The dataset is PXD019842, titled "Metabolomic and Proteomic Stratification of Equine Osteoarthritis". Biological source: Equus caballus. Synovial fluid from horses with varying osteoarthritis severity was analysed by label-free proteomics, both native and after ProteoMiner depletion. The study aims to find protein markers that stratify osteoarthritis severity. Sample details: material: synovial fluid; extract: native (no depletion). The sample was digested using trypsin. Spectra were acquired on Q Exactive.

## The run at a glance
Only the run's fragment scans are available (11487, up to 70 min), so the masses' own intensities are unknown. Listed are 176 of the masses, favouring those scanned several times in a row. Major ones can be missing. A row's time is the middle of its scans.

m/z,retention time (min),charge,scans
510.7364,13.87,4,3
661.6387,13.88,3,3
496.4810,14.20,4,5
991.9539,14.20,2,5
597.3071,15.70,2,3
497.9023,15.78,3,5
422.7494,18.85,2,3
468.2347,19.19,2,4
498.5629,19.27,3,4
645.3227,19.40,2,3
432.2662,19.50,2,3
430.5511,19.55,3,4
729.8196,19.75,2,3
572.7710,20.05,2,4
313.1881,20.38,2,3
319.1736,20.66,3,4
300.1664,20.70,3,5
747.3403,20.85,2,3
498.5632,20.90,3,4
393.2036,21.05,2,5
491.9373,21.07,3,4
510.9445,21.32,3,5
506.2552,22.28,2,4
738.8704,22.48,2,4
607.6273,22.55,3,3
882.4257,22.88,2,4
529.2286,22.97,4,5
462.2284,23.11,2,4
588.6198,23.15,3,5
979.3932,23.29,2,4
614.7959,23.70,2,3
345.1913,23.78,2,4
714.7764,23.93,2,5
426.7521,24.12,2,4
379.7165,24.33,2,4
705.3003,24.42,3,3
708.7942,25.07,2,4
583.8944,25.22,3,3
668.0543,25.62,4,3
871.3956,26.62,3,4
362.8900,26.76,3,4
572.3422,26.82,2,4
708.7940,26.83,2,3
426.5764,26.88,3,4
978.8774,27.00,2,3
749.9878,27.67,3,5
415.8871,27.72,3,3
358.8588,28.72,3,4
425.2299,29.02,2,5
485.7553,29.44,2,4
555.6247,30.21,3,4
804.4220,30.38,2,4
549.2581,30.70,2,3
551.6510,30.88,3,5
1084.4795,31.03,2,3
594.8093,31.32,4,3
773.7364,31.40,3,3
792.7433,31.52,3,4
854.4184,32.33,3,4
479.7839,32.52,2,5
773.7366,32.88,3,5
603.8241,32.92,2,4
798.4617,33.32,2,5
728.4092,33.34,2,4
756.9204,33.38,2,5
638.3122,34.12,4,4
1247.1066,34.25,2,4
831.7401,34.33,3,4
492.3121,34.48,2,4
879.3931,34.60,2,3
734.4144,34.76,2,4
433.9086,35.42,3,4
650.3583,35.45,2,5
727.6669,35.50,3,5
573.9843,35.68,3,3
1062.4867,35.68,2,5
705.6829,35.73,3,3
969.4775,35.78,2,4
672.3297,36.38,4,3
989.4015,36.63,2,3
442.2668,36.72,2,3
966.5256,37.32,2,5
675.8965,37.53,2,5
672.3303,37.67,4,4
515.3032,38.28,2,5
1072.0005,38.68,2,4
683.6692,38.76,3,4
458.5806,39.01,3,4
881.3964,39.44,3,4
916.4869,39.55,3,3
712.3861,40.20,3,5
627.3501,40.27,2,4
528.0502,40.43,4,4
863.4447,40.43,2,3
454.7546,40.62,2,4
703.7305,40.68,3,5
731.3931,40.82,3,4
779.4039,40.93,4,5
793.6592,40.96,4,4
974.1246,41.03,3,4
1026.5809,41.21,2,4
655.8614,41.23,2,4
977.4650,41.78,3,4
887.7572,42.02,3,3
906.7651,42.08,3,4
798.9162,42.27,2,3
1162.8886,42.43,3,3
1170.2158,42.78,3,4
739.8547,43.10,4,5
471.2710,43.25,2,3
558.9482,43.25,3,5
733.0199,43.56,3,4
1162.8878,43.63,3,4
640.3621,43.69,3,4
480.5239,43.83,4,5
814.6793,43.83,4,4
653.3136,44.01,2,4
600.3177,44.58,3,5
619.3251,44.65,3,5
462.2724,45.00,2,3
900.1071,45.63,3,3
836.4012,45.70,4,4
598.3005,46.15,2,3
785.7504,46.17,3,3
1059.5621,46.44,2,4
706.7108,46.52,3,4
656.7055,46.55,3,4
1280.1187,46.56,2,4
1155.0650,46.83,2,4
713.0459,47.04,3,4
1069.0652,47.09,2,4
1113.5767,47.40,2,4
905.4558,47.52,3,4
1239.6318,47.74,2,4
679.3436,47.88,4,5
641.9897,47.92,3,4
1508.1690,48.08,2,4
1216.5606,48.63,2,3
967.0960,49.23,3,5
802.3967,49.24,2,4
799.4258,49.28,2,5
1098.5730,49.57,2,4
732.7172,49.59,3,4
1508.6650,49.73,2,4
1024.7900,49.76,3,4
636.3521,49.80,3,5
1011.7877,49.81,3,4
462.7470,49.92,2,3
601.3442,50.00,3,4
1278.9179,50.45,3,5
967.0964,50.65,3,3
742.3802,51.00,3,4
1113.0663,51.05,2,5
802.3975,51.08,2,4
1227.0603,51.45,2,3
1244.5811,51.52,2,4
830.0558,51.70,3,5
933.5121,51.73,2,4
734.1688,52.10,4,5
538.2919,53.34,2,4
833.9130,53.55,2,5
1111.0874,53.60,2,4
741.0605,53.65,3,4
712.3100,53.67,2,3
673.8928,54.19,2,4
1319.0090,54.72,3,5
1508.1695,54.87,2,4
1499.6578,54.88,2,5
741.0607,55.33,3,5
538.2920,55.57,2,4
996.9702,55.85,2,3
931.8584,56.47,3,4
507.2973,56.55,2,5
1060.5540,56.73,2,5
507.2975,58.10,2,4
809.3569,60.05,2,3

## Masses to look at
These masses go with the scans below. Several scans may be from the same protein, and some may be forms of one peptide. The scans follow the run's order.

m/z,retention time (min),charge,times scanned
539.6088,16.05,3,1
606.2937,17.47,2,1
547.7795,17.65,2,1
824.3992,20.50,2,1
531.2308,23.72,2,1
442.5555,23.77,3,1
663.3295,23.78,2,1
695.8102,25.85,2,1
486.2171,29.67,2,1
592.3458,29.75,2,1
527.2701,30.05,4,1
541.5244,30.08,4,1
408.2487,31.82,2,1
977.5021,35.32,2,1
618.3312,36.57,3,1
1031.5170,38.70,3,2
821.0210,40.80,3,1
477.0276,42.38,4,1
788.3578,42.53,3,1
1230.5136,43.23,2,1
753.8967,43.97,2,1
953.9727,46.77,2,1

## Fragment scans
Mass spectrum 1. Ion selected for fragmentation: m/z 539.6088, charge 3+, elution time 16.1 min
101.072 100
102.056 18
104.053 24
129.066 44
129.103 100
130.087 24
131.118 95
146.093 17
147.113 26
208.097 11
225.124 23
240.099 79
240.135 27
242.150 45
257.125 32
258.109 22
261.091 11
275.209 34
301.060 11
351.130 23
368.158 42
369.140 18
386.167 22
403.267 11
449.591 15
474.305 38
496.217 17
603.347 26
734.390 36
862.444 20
Identified fragments: y1 +K (147.113), y2 +K (275.209), y3 +Q (403.267), y4 +A (474.305), y5 +E (603.347), y6 +M (734.390), y7 +Q (862.444), b2 +LQ (242.150), y1-H2O (129.103), y1-NH3 (130.087), b2-NH3 (225.124), int(QEQ-H2O) (368.158), int(QEQ) (386.167), Q immonium (101.072), E immonium (102.056), M immonium (104.053)
Best hit: LQEQQQQMEAQKK - very high
Protein: Guanylate binding protein family member 6 (GBP6, A0A3Q2LTG3)

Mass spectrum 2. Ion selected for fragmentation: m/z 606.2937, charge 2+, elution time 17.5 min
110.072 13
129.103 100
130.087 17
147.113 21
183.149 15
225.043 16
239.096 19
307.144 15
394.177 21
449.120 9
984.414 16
Identified fragments: y1 +K (147.113), y2 +C(+57.02) (307.144), y3 +S (394.177), y8 (984.414), y1-H2O (129.103), y1-NH3 (130.087)
Best hit: KVC(+57.02)TSELSC(+57.02)K - high
Protein: SMB domain-containing protein (F6VTD3)

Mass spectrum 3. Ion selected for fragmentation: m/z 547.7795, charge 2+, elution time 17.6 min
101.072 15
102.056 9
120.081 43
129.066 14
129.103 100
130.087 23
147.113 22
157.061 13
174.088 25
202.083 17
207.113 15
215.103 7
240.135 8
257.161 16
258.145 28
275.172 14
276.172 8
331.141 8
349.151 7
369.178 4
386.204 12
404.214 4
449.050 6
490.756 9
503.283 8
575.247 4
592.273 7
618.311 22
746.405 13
Identified fragments: y1 +K (147.113), y2 +Q (275.172), y3 +E (404.214), y4 +V (503.283), y5 +D (618.311), y6 +K (746.405), y8++ +SF (490.756), b2 +NS (202.083), b3 +F (349.151), b5 +KD (592.273), y1-H2O (129.103), y1-NH3 (130.087), y2-H2O (257.161), y2-NH3 (258.145), y3-H2O (386.204), b3-H2O (331.141), b5-NH3 (575.247), a2 (174.088), int(DV) (215.103), int(FK) (276.172), Q immonium (101.072), E immonium (102.056), F immonium (120.081)
Best hit: NSFKDVEQK - very high
Protein: Guanylate binding protein 1 (GBP1, F7D8W6)

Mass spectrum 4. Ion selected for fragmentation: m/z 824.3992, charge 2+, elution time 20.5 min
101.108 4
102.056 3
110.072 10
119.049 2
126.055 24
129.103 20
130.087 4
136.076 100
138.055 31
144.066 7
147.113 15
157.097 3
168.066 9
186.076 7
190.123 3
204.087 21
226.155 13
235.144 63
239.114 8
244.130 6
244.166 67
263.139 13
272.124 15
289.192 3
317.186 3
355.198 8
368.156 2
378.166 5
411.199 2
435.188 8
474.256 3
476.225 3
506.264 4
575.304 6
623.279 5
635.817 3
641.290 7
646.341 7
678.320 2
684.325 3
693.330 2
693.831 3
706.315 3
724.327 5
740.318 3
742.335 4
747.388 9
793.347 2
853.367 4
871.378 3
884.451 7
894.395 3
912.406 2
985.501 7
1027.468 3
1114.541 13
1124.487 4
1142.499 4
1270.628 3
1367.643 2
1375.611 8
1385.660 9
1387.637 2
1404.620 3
Identified fragments: y1 +K (147.113), y2 +P (244.166), y4 +TE (474.256), y5 +T (575.304), y6 +A (646.341), y7 +T (747.388), y8 +H (884.451), y9 +T (985.501), y10 +E (1114.541), y12 +GV (1270.628), y12++ (635.817), y13 +D (1385.660), y13++ (693.330), b2 +YV (263.139), b3 +D (378.166), b4 +G (435.188), b13 (1404.620), y1-H2O (129.103), y1-NH3 (130.087), y2-H2O (226.155), y3-H2O (355.198), y13-H2O (1367.643), y13-H2O++ (684.325), b14-H2O++ (742.335), a2 (235.144), int(GV) (157.097), int(TH) (239.114), int(VDG) (272.124), int(ETH) (368.156), int(THTA) (411.199), K immonium (101.108), E immonium (102.056), H immonium (110.072), Y immonium (136.076), y13++ isotope (693.831)
Best hit: YVDGVETHTATTEPK - very high
Protein: Immunoglobulin heavy constant mu (IGHM, A0A5F5PLA4)

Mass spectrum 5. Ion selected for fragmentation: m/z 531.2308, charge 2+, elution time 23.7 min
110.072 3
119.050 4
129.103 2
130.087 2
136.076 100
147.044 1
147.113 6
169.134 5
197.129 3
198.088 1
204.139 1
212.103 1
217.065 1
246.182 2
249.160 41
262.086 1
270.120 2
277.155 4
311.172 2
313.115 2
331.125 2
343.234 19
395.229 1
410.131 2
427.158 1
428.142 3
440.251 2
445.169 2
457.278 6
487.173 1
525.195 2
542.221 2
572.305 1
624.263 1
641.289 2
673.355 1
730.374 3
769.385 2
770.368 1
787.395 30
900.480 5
Identified fragments: y2 +HN (270.120), y4 +GC(+57.02) (487.173), b2 +M(+15.99)N (262.086), b2-CH4SO (198.088), b4-NH3 (445.169), H immonium (110.072)
Best hit: M(+15.99)NSLLGC(+57.02)HN - high
Protein: Hemopexin (HPX, F6X1I8)

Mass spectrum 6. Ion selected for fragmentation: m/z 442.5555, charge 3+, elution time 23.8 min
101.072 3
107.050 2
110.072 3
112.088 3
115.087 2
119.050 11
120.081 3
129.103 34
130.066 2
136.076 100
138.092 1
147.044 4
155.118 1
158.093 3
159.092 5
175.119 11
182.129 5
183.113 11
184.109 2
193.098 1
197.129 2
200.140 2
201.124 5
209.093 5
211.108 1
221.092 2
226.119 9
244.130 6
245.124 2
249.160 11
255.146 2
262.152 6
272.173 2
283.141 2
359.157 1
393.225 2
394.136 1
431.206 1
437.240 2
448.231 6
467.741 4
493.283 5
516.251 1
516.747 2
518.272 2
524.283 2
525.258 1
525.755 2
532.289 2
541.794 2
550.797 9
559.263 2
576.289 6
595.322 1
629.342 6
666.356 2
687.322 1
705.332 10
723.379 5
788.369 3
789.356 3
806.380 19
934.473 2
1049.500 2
Identified fragments: y1 +R (175.119), y2 +S (262.152), y3 +W (448.231), y4 +Q (576.289), y5 +E (705.332), y6 +T (806.380), y7 +K (934.473), y7++ (467.741), y8 +D (1049.500), y8++ (525.258), y1-NH3 (158.093), y2-NH3 (245.124), y3-NH3 (431.206), y4-NH3 (559.263), y5-H2O (687.322), y6-H2O (788.369), y6-NH3 (789.356), y8-H2O++ (516.251), a2 (249.160), int(DK) (244.130), int(TEQ) (359.157), Q immonium (101.072), R-NH3 immonium (112.088), Y immonium (136.076), W immonium (159.092), y8++ isotope (525.755)
Best hit: YLDKTEQWSR - very high
Protein: C4a anaphylatoxin (LOC100059239, A0A9L0R7H5)

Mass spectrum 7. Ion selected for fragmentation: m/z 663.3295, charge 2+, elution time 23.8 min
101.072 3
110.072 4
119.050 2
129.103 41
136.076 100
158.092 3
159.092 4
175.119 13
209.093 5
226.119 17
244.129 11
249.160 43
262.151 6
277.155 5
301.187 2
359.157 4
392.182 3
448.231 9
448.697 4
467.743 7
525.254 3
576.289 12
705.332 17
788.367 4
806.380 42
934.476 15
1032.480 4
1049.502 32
Same neutral mass as scan 6, in a different charge state and at about the same time. The peaks in common include that scan's y3, y4, y5, y6, y7, y7++, y8 and y8++.
Identified fragments: y1 +R (175.119), y2 +S (262.151), y3 +W (448.231), y4 +Q (576.289), y5 +E (705.332), y6 +T (806.380), y7 +K (934.476), y7++ (467.743), y8 +D (1049.502), y8++ (525.254), b2 +YL (277.155), b3 +D (392.182), y1-NH3 (158.092), y6-H2O (788.367), y8-NH3 (1032.480), a2 (249.160), int(DK) (244.129), int(TEQ) (359.157), Q immonium (101.072), Y immonium (136.076), W immonium (159.092)
Best hit: YLDKTEQWSR - very high
Protein: C4a anaphylatoxin (LOC100059239, A0A9L0R7H5)

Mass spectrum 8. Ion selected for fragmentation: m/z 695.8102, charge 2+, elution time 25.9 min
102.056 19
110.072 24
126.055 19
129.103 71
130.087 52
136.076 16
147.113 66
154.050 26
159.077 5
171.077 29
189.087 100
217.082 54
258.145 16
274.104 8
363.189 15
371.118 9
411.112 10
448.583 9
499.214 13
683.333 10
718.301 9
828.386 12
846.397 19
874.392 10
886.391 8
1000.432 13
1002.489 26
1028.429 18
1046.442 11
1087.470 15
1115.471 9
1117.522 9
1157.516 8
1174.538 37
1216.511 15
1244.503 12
Identified fragments: none made
Best hit: unknown

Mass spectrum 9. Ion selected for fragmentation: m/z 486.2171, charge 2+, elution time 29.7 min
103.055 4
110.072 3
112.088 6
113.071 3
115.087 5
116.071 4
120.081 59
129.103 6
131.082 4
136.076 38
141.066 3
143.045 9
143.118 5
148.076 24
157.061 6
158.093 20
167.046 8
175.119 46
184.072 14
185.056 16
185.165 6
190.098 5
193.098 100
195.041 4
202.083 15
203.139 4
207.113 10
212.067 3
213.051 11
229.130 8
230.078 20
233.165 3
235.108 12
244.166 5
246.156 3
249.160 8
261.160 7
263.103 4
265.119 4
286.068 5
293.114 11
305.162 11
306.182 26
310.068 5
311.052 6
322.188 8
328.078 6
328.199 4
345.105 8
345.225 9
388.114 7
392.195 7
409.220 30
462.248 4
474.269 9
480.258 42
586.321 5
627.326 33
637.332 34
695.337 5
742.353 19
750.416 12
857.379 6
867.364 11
Identified fragments: y1 +R (175.119), y2 +F (322.188), y3 +S (409.220), y4 +A (480.258), y5 +F (627.326), y6 +D (742.353), y7 +D (857.379), b2 +ND (230.078), b3 +D (345.105), y1-NH3 (158.093), y2-NH3 (305.162), y3-NH3 (392.195), y4-H2O (462.248), b2-H2O (212.067), b2-NH3 (213.051), b3-NH3 (328.078), a2 (202.083), int(SF-CO) (207.113), int(SF) (235.108), int(DF) (263.103), R-NH3 immonium (112.088), F immonium (120.081)
Best hit: NDDFASFR - very high
Protein: Histidine-rich glycoprotein (hrg, A0A915VF08)

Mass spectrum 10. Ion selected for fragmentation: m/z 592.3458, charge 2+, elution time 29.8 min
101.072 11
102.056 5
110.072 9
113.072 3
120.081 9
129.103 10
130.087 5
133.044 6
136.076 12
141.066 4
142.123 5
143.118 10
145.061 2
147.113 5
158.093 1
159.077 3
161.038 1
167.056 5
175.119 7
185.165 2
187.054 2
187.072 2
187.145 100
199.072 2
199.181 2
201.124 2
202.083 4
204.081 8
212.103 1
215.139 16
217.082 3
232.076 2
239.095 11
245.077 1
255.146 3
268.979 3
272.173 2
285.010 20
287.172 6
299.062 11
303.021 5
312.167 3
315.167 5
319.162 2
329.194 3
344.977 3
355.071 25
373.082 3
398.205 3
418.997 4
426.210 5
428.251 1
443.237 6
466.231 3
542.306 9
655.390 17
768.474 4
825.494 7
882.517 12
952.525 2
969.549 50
Identified fragments: y1 +R (175.119), y2 +P (272.173), y3 +G (329.194), y4 +N (443.237), y5 +V (542.306), y6 +I (655.390), y7 +I (768.474), y8 +G (825.494), y9 +G (882.517), y10 +S (969.549), b2 +TL (215.139), y1-NH3 (158.093), y2-NH3 (255.146), y3-NH3 (312.167), y4-NH3 (426.210), y10-NH3 (952.525), b5-H2O (398.205), a2 (187.145), int(SG) (145.061), int(LS) (201.124), int(SGG) (202.083), int(LSGG) (315.167)
Best hit: TLSGGIIVNGPR - very high
Protein: Guanylate binding protein 1 (GBP1, F7D8W6)

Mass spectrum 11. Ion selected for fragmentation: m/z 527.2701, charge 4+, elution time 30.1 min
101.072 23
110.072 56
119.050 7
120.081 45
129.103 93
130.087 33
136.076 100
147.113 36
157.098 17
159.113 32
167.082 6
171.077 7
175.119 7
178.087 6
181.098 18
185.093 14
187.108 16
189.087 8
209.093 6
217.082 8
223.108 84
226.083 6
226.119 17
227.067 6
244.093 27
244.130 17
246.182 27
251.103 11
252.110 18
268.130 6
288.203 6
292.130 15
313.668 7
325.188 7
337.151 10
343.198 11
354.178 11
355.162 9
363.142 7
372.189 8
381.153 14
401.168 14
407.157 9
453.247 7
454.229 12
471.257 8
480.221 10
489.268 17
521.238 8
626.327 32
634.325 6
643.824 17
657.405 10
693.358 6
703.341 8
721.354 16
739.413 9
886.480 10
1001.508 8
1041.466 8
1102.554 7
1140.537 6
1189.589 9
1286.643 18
Identified fragments: y1 +K (147.113), y2 +V (246.182), y4 +NE (489.268), y5 +H (626.327), y5++ (313.668), y6 +L (739.413), y7 +F (886.480), y8 +D (1001.508), y9 +T (1102.554), y10 +S (1189.589), y11 +P (1286.643), y11++ (643.824), y12++ +V (693.358), b2 +VS (187.108), b6 (721.354), y1-H2O (129.103), y1-NH3 (130.087), y4-H2O (471.257), b6-H2O (703.341), a2 (159.113), int(PS-CO) (157.098), int(PS-H2O) (167.082), int(ST-H2O) (171.077), int(PS) (185.093), int(ST) (189.087), int(TD) (217.082), int(SY-CO) (223.108), int(QD) (244.093), int(DK) (244.130), int(SY) (251.103), int(HN) (252.110), int(YQ) (292.130), int(DKV) (343.198), int(HNE-H2O) (363.142), int(QDK) (372.189), int(HNE) (381.153), int(PSTD) (401.168), int(YQD) (407.157), int(HNEV) (480.221), Q immonium (101.072), H immonium (110.072), F immonium (120.081), Y immonium (136.076)
Best hit: VSYQDKVPSTDFLHNEVK - very high
Protein: SMB domain-containing protein (F6VTD3)

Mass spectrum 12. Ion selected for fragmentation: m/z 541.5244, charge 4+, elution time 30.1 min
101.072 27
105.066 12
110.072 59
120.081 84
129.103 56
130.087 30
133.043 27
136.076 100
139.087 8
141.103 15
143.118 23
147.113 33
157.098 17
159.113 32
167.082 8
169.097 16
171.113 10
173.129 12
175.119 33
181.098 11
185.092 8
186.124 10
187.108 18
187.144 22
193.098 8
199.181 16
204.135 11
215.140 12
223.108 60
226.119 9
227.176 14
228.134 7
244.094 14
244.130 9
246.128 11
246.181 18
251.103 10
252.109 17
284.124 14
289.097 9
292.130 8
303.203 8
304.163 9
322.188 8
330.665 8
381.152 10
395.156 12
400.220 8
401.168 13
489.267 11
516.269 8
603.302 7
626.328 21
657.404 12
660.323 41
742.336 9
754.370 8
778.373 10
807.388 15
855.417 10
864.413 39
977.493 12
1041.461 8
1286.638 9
Identified fragments: y1 +K (147.113), y2 +V (246.181), y4 +NE (489.267), y5 +H (626.328), y11 (1286.638), b1 +(+57.02)-V (157.098), b2 +S (244.130), b6 (778.373), y1-NH3 (130.087), b2-H2O (226.119), a1 (129.103), int(HNE) (381.152), int(PSTD) (401.168), Q immonium (101.072), H immonium (110.072), F immonium (120.081), Y immonium (136.076)
Best hit: (+57.02)-VSYQDKVPSTDFLHNEVK - very low or VSYQDK(+57.02)VPSTDFLHNEVK - very low
Protein: SMB domain-containing protein (F6VTD3), if the peptide is right

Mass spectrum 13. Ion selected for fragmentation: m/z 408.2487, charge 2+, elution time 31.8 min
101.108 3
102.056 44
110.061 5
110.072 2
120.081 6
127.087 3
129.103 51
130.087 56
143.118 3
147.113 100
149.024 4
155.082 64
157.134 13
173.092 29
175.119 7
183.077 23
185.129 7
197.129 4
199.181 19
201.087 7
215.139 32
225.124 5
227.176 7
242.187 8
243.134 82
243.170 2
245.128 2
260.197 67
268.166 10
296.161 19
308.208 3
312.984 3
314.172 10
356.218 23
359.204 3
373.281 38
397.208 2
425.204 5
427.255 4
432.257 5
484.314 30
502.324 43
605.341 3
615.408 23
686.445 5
Identified fragments: y1 +K (147.113), y2 +L (260.197), y3 +L (373.281), y4 +E (502.324), y5 +L (615.408), y5++ (308.208), y6 +A (686.445), b2 +EA (201.087), b3 +L (314.172), y1-H2O (129.103), y1-NH3 (130.087), y2-H2O (242.187), y2-NH3 (243.170), y4-H2O (484.314), b2-H2O (183.077), b3-H2O (296.161), b4-H2O (425.204), a1 (102.056), a2 (173.092), int(AL-CO) (157.134), int(AL) (185.129), int(LL-CO) (199.181), int(LE-CO) (215.139), int(LE-H2O) (225.124), int(LL) (227.176), int(LE) (243.134), int(LEL) (356.218), int(ALEL) (427.255), K immonium (101.108)
Best hit: EALELLK - very high
Protein: phosphopyruvate hydratase (ENO1, A0A3Q2IEM4)

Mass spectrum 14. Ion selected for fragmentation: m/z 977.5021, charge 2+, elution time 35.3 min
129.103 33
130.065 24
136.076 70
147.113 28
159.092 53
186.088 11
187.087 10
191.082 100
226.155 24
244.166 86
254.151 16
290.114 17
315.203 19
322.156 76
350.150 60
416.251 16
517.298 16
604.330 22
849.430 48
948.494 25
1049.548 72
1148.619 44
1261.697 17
Identified fragments: y1 +K (147.113), y2 +P (244.166), y3 +A (315.203), y4 +T (416.251), y5 +T (517.298), y6 +S (604.330), y9 +SSA (849.430), y10 +V (948.494), y11 +T (1049.548), y12 +V (1148.619), y13 +L (1261.697), b2 +YW (350.150), y1-H2O (129.103), y2-H2O (226.155), a2 (322.156), int(GQ) (186.088), Y immonium (136.076), W immonium (159.092)
Best hit: YWGQGTLVTVSSASTTAPK - very high
Protein: Immunoglobulin heavy constant mu (IGHM, A0A5F5PLA4)

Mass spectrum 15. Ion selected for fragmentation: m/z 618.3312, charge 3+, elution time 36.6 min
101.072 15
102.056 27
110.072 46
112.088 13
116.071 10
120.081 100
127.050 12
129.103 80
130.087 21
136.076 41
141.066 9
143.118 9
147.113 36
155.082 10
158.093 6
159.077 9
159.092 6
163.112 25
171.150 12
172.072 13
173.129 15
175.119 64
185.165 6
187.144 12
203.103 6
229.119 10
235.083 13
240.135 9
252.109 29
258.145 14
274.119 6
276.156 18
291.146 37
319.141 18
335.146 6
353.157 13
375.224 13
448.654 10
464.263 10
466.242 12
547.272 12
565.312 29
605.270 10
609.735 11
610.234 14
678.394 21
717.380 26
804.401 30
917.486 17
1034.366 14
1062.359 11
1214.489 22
Identified fragments: y1 +K (147.113), y2 +E (276.156), y3 +V (375.224), y5 +GD (547.272), y7 +GL (717.380), b2 +NH (252.109), b3 +T (353.157), b4 +L (466.242), b5 +V (565.312), b6 +L (678.394), y1-H2O (129.103), y1-NH3 (130.087), y2-H2O (258.145), b2-NH3 (235.083), b3-H2O (335.146), E immonium (102.056), H immonium (110.072)
Best hit: NHTLVLLDTEGLGDVEK - very high
Protein: Guanylate binding protein family member 6 (GBP6, A0A3Q2LTG3)

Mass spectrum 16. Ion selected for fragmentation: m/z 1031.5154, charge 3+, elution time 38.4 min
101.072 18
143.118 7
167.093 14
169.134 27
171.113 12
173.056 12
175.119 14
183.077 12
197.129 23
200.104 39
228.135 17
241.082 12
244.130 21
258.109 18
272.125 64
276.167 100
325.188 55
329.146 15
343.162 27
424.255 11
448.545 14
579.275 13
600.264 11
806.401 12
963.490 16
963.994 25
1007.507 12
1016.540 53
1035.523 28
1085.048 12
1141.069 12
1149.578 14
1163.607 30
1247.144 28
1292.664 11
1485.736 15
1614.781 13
Identified fragments: y1 +R (175.119), y2 +T (276.167), y5 +TSD (579.275), y8 +GAV (806.401), y10 +PL (1016.540), y11 +F (1163.607), y13 +H(+57.02)Q (1485.736), y14 +E (1614.781), y17++ +PTI (963.490), y19++ +GS (1035.523), y20++ +V (1085.048), y23++ +PVQ (1247.144), b2 +DG (173.056), b3 +V (272.125), b4 +A (343.162), b6 +QE (600.264), a3 (244.130), int(VA-CO) (143.118), int(PV-CO) (169.134), int(VA) (171.113), int(PV) (197.129), int(AQ) (200.104), int(VQ) (228.135), int(QE) (258.109), int(PVQ) (325.188), int(AQE) (329.146), int(PVQV) (424.255), Q immonium (101.072), y17++ isotope (963.994)
Best hit: DGVAQEPVQVGSPTIEH(+57.02)QFPLGAVTSDTR - moderate or DGVAQEPVQVGSPTIE(+57.02)HQFPLGAVTSDTR - very low
Protein: Alpha-1-B glycoprotein (A1BG, F6VJR6), if the peptide is right

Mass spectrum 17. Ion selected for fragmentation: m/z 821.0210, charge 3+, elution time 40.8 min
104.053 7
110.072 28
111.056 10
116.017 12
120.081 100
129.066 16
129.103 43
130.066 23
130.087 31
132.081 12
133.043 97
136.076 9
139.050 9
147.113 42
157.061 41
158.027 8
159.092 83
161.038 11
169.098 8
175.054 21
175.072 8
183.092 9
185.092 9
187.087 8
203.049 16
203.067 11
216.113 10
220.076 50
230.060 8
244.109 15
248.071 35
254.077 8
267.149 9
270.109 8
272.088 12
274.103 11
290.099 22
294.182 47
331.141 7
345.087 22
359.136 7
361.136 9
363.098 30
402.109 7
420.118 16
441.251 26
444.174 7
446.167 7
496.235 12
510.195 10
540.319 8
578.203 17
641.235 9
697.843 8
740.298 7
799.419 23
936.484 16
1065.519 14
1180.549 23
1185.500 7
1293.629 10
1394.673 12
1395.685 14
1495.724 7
Identified fragments: y1 +K (147.113), y2 +F (294.182), y3 +F (441.251), y4 +V (540.319), y7 +GAM (799.419), y8 +H (936.484), y9 +E (1065.519), y10 +D (1180.549), y11 +L (1293.629), y12 +T (1394.673), y12++ (697.843), y13 +T (1495.724), b2 +C(+57.02)S (248.071), b3 +D (363.098), b4 +G (420.118), y1-H2O (129.103), y1-NH3 (130.087), b2-H2O (230.060), b3-H2O (345.087), b4-H2O (402.109), a1 (133.043), a2 (220.076), int(GA) (129.066), int(SS-H2O) (157.061), int(SS) (175.072), int(SD) (203.067), int(GW-CO) (216.113), int(GW) (244.109), int(SSD-H2O) (272.088), int(SDA) (274.103), int(SSD) (290.099), int(GWS) (331.141), int(DGW) (359.136), int(SSDA) (361.136), int(SDGW) (446.167), M immonium (104.053), H immonium (110.072), F immonium (120.081), W immonium (159.092), y12 isotope (1395.685)
Best hit: C(+57.02)SDGWSSDATTLDEHGAMVFFK - very high
Protein: Hemopexin (HPX, F6X1I8)

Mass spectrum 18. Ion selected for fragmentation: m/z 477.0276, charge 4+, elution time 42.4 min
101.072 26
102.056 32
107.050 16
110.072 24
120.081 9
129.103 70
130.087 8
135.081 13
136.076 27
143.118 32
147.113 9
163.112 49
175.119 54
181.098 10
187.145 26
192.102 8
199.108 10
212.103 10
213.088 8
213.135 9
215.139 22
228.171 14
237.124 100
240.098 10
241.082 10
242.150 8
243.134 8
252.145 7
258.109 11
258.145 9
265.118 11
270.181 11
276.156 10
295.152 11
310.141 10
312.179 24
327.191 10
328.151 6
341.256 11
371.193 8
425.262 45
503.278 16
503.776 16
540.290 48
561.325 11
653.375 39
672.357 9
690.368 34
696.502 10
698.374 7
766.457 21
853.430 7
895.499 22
Identified fragments: y1 +R (175.119), y2 +H (312.179), y3 +L (425.262), y3++ (213.135), y4 +D (540.290), y5 +L (653.375), y5++ (327.191), y6 +L (766.457), y7 +E (895.499), b2 +VK (228.171), b3 +L (341.256), b5++ +PT (270.181), y2-NH3 (295.152), y8-H2O++ (503.278), int(PTE-H2O) (310.141), int(PTE) (328.151), int(LQE) (371.193), Q immonium (101.072), E immonium (102.056), H immonium (110.072), y8-H2O++ isotope (503.776)
Best hit: VKLPTETLQELLDLHR - very high
Protein: Guanylate binding protein 1 (GBP1, F7D8W6)

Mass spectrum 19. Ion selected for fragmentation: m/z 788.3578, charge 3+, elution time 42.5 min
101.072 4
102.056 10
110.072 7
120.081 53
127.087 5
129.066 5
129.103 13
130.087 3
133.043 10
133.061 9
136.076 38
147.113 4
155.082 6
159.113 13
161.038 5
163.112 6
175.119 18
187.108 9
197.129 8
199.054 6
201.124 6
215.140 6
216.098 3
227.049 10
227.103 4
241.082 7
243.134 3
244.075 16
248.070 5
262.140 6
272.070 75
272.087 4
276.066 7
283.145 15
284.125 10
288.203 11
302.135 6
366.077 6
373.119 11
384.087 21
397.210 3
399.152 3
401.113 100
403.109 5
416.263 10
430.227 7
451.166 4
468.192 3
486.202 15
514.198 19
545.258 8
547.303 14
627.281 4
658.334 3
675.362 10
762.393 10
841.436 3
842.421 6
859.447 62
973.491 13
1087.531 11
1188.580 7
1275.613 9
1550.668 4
Identified fragments: y1 +R (175.119), y2 +L (288.203), y3 +Q (416.263), y4 +M (547.303), y5 +Q (675.362), y6 +S (762.393), y7 +P (859.447), y7++ (430.227), y8 +N (973.491), y9 +N (1087.531), y10 +T (1188.580), y11 +S (1275.613), y13 +DC(+57.02) (1550.668), b2 +C(+57.02)Q(-17.03) (272.070), b3 +E (401.113), b4 +I (514.198), b5 +L (627.281), y5-NH3 (658.334), y7-H2O (841.436), y7-NH3 (842.421), b3-NH3 (384.087), a1 (133.043), a2 (244.075), a3 (373.119), a4 (486.202), int(SV-CO) (159.113), int(SV) (187.108), int(LS) (201.124), int(EI-CO) (215.140), int(TN) (216.098), int(Q(-17.03)E) (241.082), int(EI) (243.134), int(C(+57.02)S) (248.070), int(DC(+57.02)) (276.066), int(SVD-H2O) (284.125), int(SVD) (302.135), Q immonium (101.072), E immonium (102.056)
Best hit: C(+57.02)Q(-17.03)EILSVDC(+57.02)STNNPSQMQLR - moderate
Protein: Clusterin (CLU, Q29482), if the peptide is right

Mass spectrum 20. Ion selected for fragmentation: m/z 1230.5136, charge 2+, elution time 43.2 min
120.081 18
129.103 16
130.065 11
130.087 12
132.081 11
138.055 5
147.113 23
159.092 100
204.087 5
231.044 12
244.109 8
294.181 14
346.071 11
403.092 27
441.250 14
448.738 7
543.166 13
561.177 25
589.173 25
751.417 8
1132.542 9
Identified fragments: y1 +K (147.113), y2 +F (294.181), y3 +F (441.250), b2 +C(+39.99)S (231.044), b3 +D (346.071), b4 +G (403.092), b5 +W (589.173), y1-H2O (129.103), y1-NH3 (130.087), y7-CH4SO (751.417), y10-CH4SO (1132.542), a5 (561.177), int(GW) (244.109), F immonium (120.081), W immonium (159.092)
Best hit: C(+39.99)SDGWSSDATTLDEHGAM(+15.99)VFFK - very low
Protein: Hemopexin (HPX, F6X1I8), if the peptide is right

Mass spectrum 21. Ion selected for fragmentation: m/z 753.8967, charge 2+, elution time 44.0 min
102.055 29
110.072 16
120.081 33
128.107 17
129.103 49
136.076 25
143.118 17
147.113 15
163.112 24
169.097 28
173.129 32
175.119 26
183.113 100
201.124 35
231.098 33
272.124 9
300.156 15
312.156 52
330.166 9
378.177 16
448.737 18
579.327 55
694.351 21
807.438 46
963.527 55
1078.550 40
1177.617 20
Identified fragments: y1 +R (175.119), y5 (579.327), y6 +D (694.351), y7 +L (807.438), y9 +GV (963.527), y10 +D (1078.550), y11 +V (1177.617), b2 +VT (201.124), b3 +E (330.166), y3-NH3 (378.177), b2-H2O (183.113), b3-H2O (312.156), a2 (173.129), int(TE) (231.098), int(VDG) (272.124), int(LDA) (300.156), E immonium (102.055), Y immonium (136.076)
Best hit: VTEVDGVLDALYGR - very high
Protein: Apoptosis-associated speck-like protein containing a CARD (PYCARD, F6RLH2)

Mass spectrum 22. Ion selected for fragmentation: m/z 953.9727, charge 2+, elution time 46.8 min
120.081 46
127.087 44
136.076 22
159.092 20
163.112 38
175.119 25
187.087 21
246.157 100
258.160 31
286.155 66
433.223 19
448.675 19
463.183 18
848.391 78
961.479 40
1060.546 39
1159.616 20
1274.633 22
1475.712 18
Identified fragments: y1 +R (175.119), y2 +A (246.157), y7 (848.391), y8 +L (961.479), y9 +V (1060.546), y10 +V (1159.616), y11 +D (1274.633), b2 +VW (286.155), b3 +F (433.223), a2 (258.160), int(FAED) (463.183), F immonium (120.081), W immonium (159.092)
Best hit: VWFAEDVVLPENFDAR - very high
Protein: Cathepsin B (CTSB, A0A3Q2LB56)

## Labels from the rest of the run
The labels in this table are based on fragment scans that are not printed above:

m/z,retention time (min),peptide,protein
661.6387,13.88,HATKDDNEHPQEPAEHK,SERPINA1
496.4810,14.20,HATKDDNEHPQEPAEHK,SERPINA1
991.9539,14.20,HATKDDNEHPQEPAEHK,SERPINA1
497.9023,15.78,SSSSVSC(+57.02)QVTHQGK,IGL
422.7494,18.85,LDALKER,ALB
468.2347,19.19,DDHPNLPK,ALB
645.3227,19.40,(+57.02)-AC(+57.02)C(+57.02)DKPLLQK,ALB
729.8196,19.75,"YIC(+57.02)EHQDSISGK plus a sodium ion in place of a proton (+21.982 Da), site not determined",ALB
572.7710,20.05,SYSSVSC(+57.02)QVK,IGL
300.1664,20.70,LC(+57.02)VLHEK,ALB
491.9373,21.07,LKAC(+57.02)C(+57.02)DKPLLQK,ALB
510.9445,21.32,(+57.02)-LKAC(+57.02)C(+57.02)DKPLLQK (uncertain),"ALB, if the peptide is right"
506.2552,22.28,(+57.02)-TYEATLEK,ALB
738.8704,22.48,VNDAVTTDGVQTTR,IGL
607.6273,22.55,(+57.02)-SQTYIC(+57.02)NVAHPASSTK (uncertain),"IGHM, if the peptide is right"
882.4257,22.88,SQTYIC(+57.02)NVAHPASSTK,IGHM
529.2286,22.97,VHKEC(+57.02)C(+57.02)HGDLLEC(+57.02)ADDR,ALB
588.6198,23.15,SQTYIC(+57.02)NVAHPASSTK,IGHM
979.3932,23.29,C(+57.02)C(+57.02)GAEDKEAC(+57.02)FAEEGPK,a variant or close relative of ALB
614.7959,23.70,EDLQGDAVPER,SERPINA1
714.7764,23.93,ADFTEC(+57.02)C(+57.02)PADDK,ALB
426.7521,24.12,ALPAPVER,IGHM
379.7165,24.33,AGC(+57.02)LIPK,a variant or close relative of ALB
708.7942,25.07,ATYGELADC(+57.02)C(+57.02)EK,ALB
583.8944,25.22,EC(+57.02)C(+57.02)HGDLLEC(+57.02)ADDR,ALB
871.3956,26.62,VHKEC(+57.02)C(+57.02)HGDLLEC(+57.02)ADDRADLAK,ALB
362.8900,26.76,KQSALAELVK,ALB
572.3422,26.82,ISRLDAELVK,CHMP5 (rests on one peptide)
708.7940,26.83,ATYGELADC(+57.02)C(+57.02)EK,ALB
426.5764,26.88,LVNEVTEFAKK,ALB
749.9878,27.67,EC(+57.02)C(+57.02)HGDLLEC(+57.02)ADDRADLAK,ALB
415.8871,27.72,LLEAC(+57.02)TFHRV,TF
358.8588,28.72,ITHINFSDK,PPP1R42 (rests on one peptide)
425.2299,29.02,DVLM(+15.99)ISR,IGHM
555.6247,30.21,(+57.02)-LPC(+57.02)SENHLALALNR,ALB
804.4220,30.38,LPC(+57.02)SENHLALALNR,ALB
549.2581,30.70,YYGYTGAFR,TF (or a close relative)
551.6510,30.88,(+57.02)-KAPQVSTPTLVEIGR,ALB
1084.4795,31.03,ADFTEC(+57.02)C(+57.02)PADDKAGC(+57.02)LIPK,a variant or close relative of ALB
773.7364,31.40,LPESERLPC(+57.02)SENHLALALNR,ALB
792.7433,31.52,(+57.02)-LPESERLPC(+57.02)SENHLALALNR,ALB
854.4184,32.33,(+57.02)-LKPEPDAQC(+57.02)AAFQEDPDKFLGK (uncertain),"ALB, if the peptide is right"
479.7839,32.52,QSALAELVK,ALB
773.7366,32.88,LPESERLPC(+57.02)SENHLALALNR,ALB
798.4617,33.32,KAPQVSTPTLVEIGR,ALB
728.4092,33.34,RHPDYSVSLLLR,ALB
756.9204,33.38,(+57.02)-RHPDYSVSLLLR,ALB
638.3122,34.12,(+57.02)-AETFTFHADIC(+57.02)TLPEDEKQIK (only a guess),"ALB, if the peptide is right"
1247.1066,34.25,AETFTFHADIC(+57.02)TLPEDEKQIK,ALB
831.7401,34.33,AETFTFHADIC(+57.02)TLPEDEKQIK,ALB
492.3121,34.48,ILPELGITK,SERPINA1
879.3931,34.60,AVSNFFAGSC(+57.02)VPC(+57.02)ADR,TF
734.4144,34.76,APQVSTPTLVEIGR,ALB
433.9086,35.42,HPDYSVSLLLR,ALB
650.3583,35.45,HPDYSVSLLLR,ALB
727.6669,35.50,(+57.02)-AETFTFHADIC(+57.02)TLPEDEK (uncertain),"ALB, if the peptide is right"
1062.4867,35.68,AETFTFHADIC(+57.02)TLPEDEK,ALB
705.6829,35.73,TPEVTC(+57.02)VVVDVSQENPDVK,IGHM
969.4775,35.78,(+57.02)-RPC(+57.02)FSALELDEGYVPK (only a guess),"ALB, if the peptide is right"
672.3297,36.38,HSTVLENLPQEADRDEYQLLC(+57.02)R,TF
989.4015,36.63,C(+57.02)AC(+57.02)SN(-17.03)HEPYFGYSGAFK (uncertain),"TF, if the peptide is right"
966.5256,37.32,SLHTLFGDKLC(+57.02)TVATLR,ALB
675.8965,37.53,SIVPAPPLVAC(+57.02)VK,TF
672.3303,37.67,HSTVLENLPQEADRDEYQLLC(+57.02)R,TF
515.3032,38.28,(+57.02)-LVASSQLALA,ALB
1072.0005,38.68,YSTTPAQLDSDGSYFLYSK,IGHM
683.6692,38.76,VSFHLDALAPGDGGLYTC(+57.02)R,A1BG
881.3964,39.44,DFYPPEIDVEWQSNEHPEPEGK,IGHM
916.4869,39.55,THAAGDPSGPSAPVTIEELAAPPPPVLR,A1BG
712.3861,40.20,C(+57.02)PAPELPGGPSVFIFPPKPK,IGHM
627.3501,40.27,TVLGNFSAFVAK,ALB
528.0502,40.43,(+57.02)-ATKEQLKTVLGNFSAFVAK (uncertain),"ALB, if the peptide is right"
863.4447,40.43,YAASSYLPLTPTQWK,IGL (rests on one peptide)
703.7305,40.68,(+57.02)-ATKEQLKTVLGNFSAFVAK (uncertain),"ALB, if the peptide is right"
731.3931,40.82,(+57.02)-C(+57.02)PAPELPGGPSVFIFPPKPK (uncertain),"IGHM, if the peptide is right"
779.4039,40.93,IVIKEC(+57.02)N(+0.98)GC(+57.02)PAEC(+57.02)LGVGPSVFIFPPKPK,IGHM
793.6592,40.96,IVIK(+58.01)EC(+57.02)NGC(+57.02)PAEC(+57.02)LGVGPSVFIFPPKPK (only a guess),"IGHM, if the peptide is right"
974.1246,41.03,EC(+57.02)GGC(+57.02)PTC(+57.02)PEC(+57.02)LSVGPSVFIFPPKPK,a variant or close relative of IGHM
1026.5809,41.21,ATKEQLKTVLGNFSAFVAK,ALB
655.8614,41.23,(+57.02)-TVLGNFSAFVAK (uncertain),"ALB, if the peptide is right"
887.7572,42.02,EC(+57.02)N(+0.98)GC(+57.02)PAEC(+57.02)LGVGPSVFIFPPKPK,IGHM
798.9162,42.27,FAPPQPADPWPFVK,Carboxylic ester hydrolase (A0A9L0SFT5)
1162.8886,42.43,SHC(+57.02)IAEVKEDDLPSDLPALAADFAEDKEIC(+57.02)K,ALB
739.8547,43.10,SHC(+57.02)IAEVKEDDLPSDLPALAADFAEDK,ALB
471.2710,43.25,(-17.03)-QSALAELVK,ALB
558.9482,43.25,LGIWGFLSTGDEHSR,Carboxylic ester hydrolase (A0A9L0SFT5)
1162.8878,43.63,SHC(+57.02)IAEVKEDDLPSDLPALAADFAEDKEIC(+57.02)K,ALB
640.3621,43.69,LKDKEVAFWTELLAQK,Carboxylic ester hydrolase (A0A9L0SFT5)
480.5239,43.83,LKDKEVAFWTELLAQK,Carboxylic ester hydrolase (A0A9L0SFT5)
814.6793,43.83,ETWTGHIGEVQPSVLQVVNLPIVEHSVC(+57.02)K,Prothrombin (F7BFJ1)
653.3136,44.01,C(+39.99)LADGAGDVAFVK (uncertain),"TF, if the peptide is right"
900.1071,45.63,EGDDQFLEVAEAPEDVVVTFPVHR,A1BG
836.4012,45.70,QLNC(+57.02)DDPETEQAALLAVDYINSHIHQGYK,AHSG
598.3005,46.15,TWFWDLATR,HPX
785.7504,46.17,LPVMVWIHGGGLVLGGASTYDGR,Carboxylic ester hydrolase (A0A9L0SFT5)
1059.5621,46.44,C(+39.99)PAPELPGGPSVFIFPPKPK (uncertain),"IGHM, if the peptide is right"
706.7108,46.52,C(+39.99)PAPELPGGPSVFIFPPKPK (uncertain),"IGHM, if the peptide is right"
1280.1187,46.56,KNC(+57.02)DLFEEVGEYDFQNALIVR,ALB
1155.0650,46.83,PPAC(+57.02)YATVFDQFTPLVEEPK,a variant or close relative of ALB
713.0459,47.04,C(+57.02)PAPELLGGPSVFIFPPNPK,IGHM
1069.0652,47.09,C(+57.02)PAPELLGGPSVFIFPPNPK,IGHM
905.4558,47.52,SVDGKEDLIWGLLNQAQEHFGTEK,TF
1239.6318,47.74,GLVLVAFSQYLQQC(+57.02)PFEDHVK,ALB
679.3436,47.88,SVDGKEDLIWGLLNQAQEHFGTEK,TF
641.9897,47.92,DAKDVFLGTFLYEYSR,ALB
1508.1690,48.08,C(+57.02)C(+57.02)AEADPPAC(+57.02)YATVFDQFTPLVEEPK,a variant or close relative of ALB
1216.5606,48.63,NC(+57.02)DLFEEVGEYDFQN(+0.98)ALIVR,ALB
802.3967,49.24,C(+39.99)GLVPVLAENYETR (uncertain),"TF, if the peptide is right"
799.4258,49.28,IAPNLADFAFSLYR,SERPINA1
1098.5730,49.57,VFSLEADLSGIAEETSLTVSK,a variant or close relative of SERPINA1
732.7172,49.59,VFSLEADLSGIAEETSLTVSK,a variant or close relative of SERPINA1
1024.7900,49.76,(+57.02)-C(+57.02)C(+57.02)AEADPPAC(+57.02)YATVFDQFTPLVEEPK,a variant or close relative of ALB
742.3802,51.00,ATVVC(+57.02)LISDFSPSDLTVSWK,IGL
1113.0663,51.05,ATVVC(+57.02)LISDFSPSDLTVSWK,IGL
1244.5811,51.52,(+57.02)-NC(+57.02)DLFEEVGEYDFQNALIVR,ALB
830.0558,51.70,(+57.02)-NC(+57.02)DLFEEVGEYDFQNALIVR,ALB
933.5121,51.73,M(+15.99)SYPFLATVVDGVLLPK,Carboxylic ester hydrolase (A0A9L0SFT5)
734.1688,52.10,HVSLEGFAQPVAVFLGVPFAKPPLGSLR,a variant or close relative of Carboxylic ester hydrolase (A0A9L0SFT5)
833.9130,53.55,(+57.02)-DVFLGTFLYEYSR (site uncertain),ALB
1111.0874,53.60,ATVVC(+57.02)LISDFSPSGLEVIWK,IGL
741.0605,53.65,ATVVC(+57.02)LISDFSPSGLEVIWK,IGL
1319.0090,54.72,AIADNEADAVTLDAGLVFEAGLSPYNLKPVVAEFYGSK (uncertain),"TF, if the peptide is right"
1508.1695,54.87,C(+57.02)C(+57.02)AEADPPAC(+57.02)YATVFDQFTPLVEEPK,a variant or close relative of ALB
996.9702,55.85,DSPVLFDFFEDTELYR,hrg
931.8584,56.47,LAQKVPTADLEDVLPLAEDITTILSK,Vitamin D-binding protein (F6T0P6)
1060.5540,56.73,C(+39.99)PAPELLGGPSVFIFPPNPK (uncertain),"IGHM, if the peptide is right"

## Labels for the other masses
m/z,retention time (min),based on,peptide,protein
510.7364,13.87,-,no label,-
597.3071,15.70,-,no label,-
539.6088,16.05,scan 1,LQEQQQQMEAQKK,GBP6
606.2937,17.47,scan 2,KVC(+57.02)TSELSC(+57.02)K,SMB domain-containing protein (F6VTD3)
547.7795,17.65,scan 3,NSFKDVEQK,GBP1
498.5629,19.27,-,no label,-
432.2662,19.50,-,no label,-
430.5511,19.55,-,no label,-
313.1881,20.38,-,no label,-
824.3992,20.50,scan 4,YVDGVETHTATTEPK,IGHM
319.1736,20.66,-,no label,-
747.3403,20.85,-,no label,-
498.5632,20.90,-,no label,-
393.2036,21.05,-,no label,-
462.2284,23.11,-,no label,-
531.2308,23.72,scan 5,M(+15.99)NSLLGC(+57.02)HN,HPX
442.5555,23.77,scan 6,YLDKTEQWSR,C4a anaphylatoxin (A0A9L0R7H5)
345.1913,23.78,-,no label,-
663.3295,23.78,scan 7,YLDKTEQWSR,C4a anaphylatoxin (A0A9L0R7H5)
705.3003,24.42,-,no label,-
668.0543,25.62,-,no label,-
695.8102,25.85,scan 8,no label,-
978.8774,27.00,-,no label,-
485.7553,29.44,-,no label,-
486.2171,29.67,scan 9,NDDFASFR,hrg
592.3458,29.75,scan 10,TLSGGIIVNGPR,GBP1
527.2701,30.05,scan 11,VSYQDKVPSTDFLHNEVK,SMB domain-containing protein (F6VTD3)
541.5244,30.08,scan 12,(+57.02)-VSYQDKVPSTDFLHNEVK (only a guess),"SMB domain-containing protein (F6VTD3), if the peptide is right"
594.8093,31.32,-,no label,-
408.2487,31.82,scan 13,EALELLK,ENO1
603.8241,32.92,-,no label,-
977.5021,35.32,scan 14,YWGQGTLVTVSSASTTAPK,IGHM
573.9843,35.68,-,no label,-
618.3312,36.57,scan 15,NHTLVLLDTEGLGDVEK,GBP6
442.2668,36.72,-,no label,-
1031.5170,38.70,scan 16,DGVAQEPVQVGSPTIEH(+57.02)QFPLGAVTSDTR (uncertain),"A1BG, if the peptide is right"
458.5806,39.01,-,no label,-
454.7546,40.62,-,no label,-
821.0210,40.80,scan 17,C(+57.02)SDGWSSDATTLDEHGAMVFFK,HPX
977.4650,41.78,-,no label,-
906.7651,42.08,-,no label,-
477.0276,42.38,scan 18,VKLPTETLQELLDLHR,GBP1
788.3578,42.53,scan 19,C(+57.02)Q(-17.03)EILSVDC(+57.02)STNNPSQMQLR (uncertain),"CLU, if the peptide is right"
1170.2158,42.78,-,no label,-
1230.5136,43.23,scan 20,C(+39.99)SDGWSSDATTLDEHGAM(+15.99)VFFK (only a guess),"HPX, if the peptide is right"
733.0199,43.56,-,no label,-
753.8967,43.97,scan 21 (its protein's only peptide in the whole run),VTEVDGVLDALYGR,PYCARD (rests on one peptide)
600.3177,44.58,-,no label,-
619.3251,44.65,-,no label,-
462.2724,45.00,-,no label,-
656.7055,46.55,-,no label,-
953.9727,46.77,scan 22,VWFAEDVVLPENFDAR,CTSB
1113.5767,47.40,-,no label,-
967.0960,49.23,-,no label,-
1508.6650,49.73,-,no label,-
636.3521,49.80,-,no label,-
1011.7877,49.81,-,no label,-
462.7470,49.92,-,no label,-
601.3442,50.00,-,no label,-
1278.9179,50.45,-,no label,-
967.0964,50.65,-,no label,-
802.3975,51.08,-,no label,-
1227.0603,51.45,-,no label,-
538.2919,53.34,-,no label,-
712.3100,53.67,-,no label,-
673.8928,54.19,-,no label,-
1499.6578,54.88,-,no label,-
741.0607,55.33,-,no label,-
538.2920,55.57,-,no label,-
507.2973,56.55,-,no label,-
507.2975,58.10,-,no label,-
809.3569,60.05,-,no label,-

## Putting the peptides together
- Scans 1 and 15: 2 peptides of Guanylate binding protein family member 6 (GBP6, A0A3Q2LTG3). These scans cover residues 90-106 and 509-521 of its 629 residues.
- Scans 2 and 11: 2 peptides of SMB domain-containing protein (F6VTD3). These scans cover residues 62-71 and 291-308 of its 374 residues. Scan 12 may belong here too.
- Scans 3, 10 and 18: 3 peptides of Guanylate binding protein 1 (GBP1, F7D8W6). These scans cover residues 279-290, 341-356 and 369-377 of its 594 residues.
- Scans 4 and 14: 2 peptides of Immunoglobulin heavy constant mu (IGHM, A0A5F5PLA4). These scans cover residues 119-137 and 285-299 of its 525 residues.
- Scans 5 and 17: 2 peptides of Hemopexin (HPX, F6X1I8). These scans cover residues 52-73 and 454-462 of its 462 residues. Scan 20 may belong here too.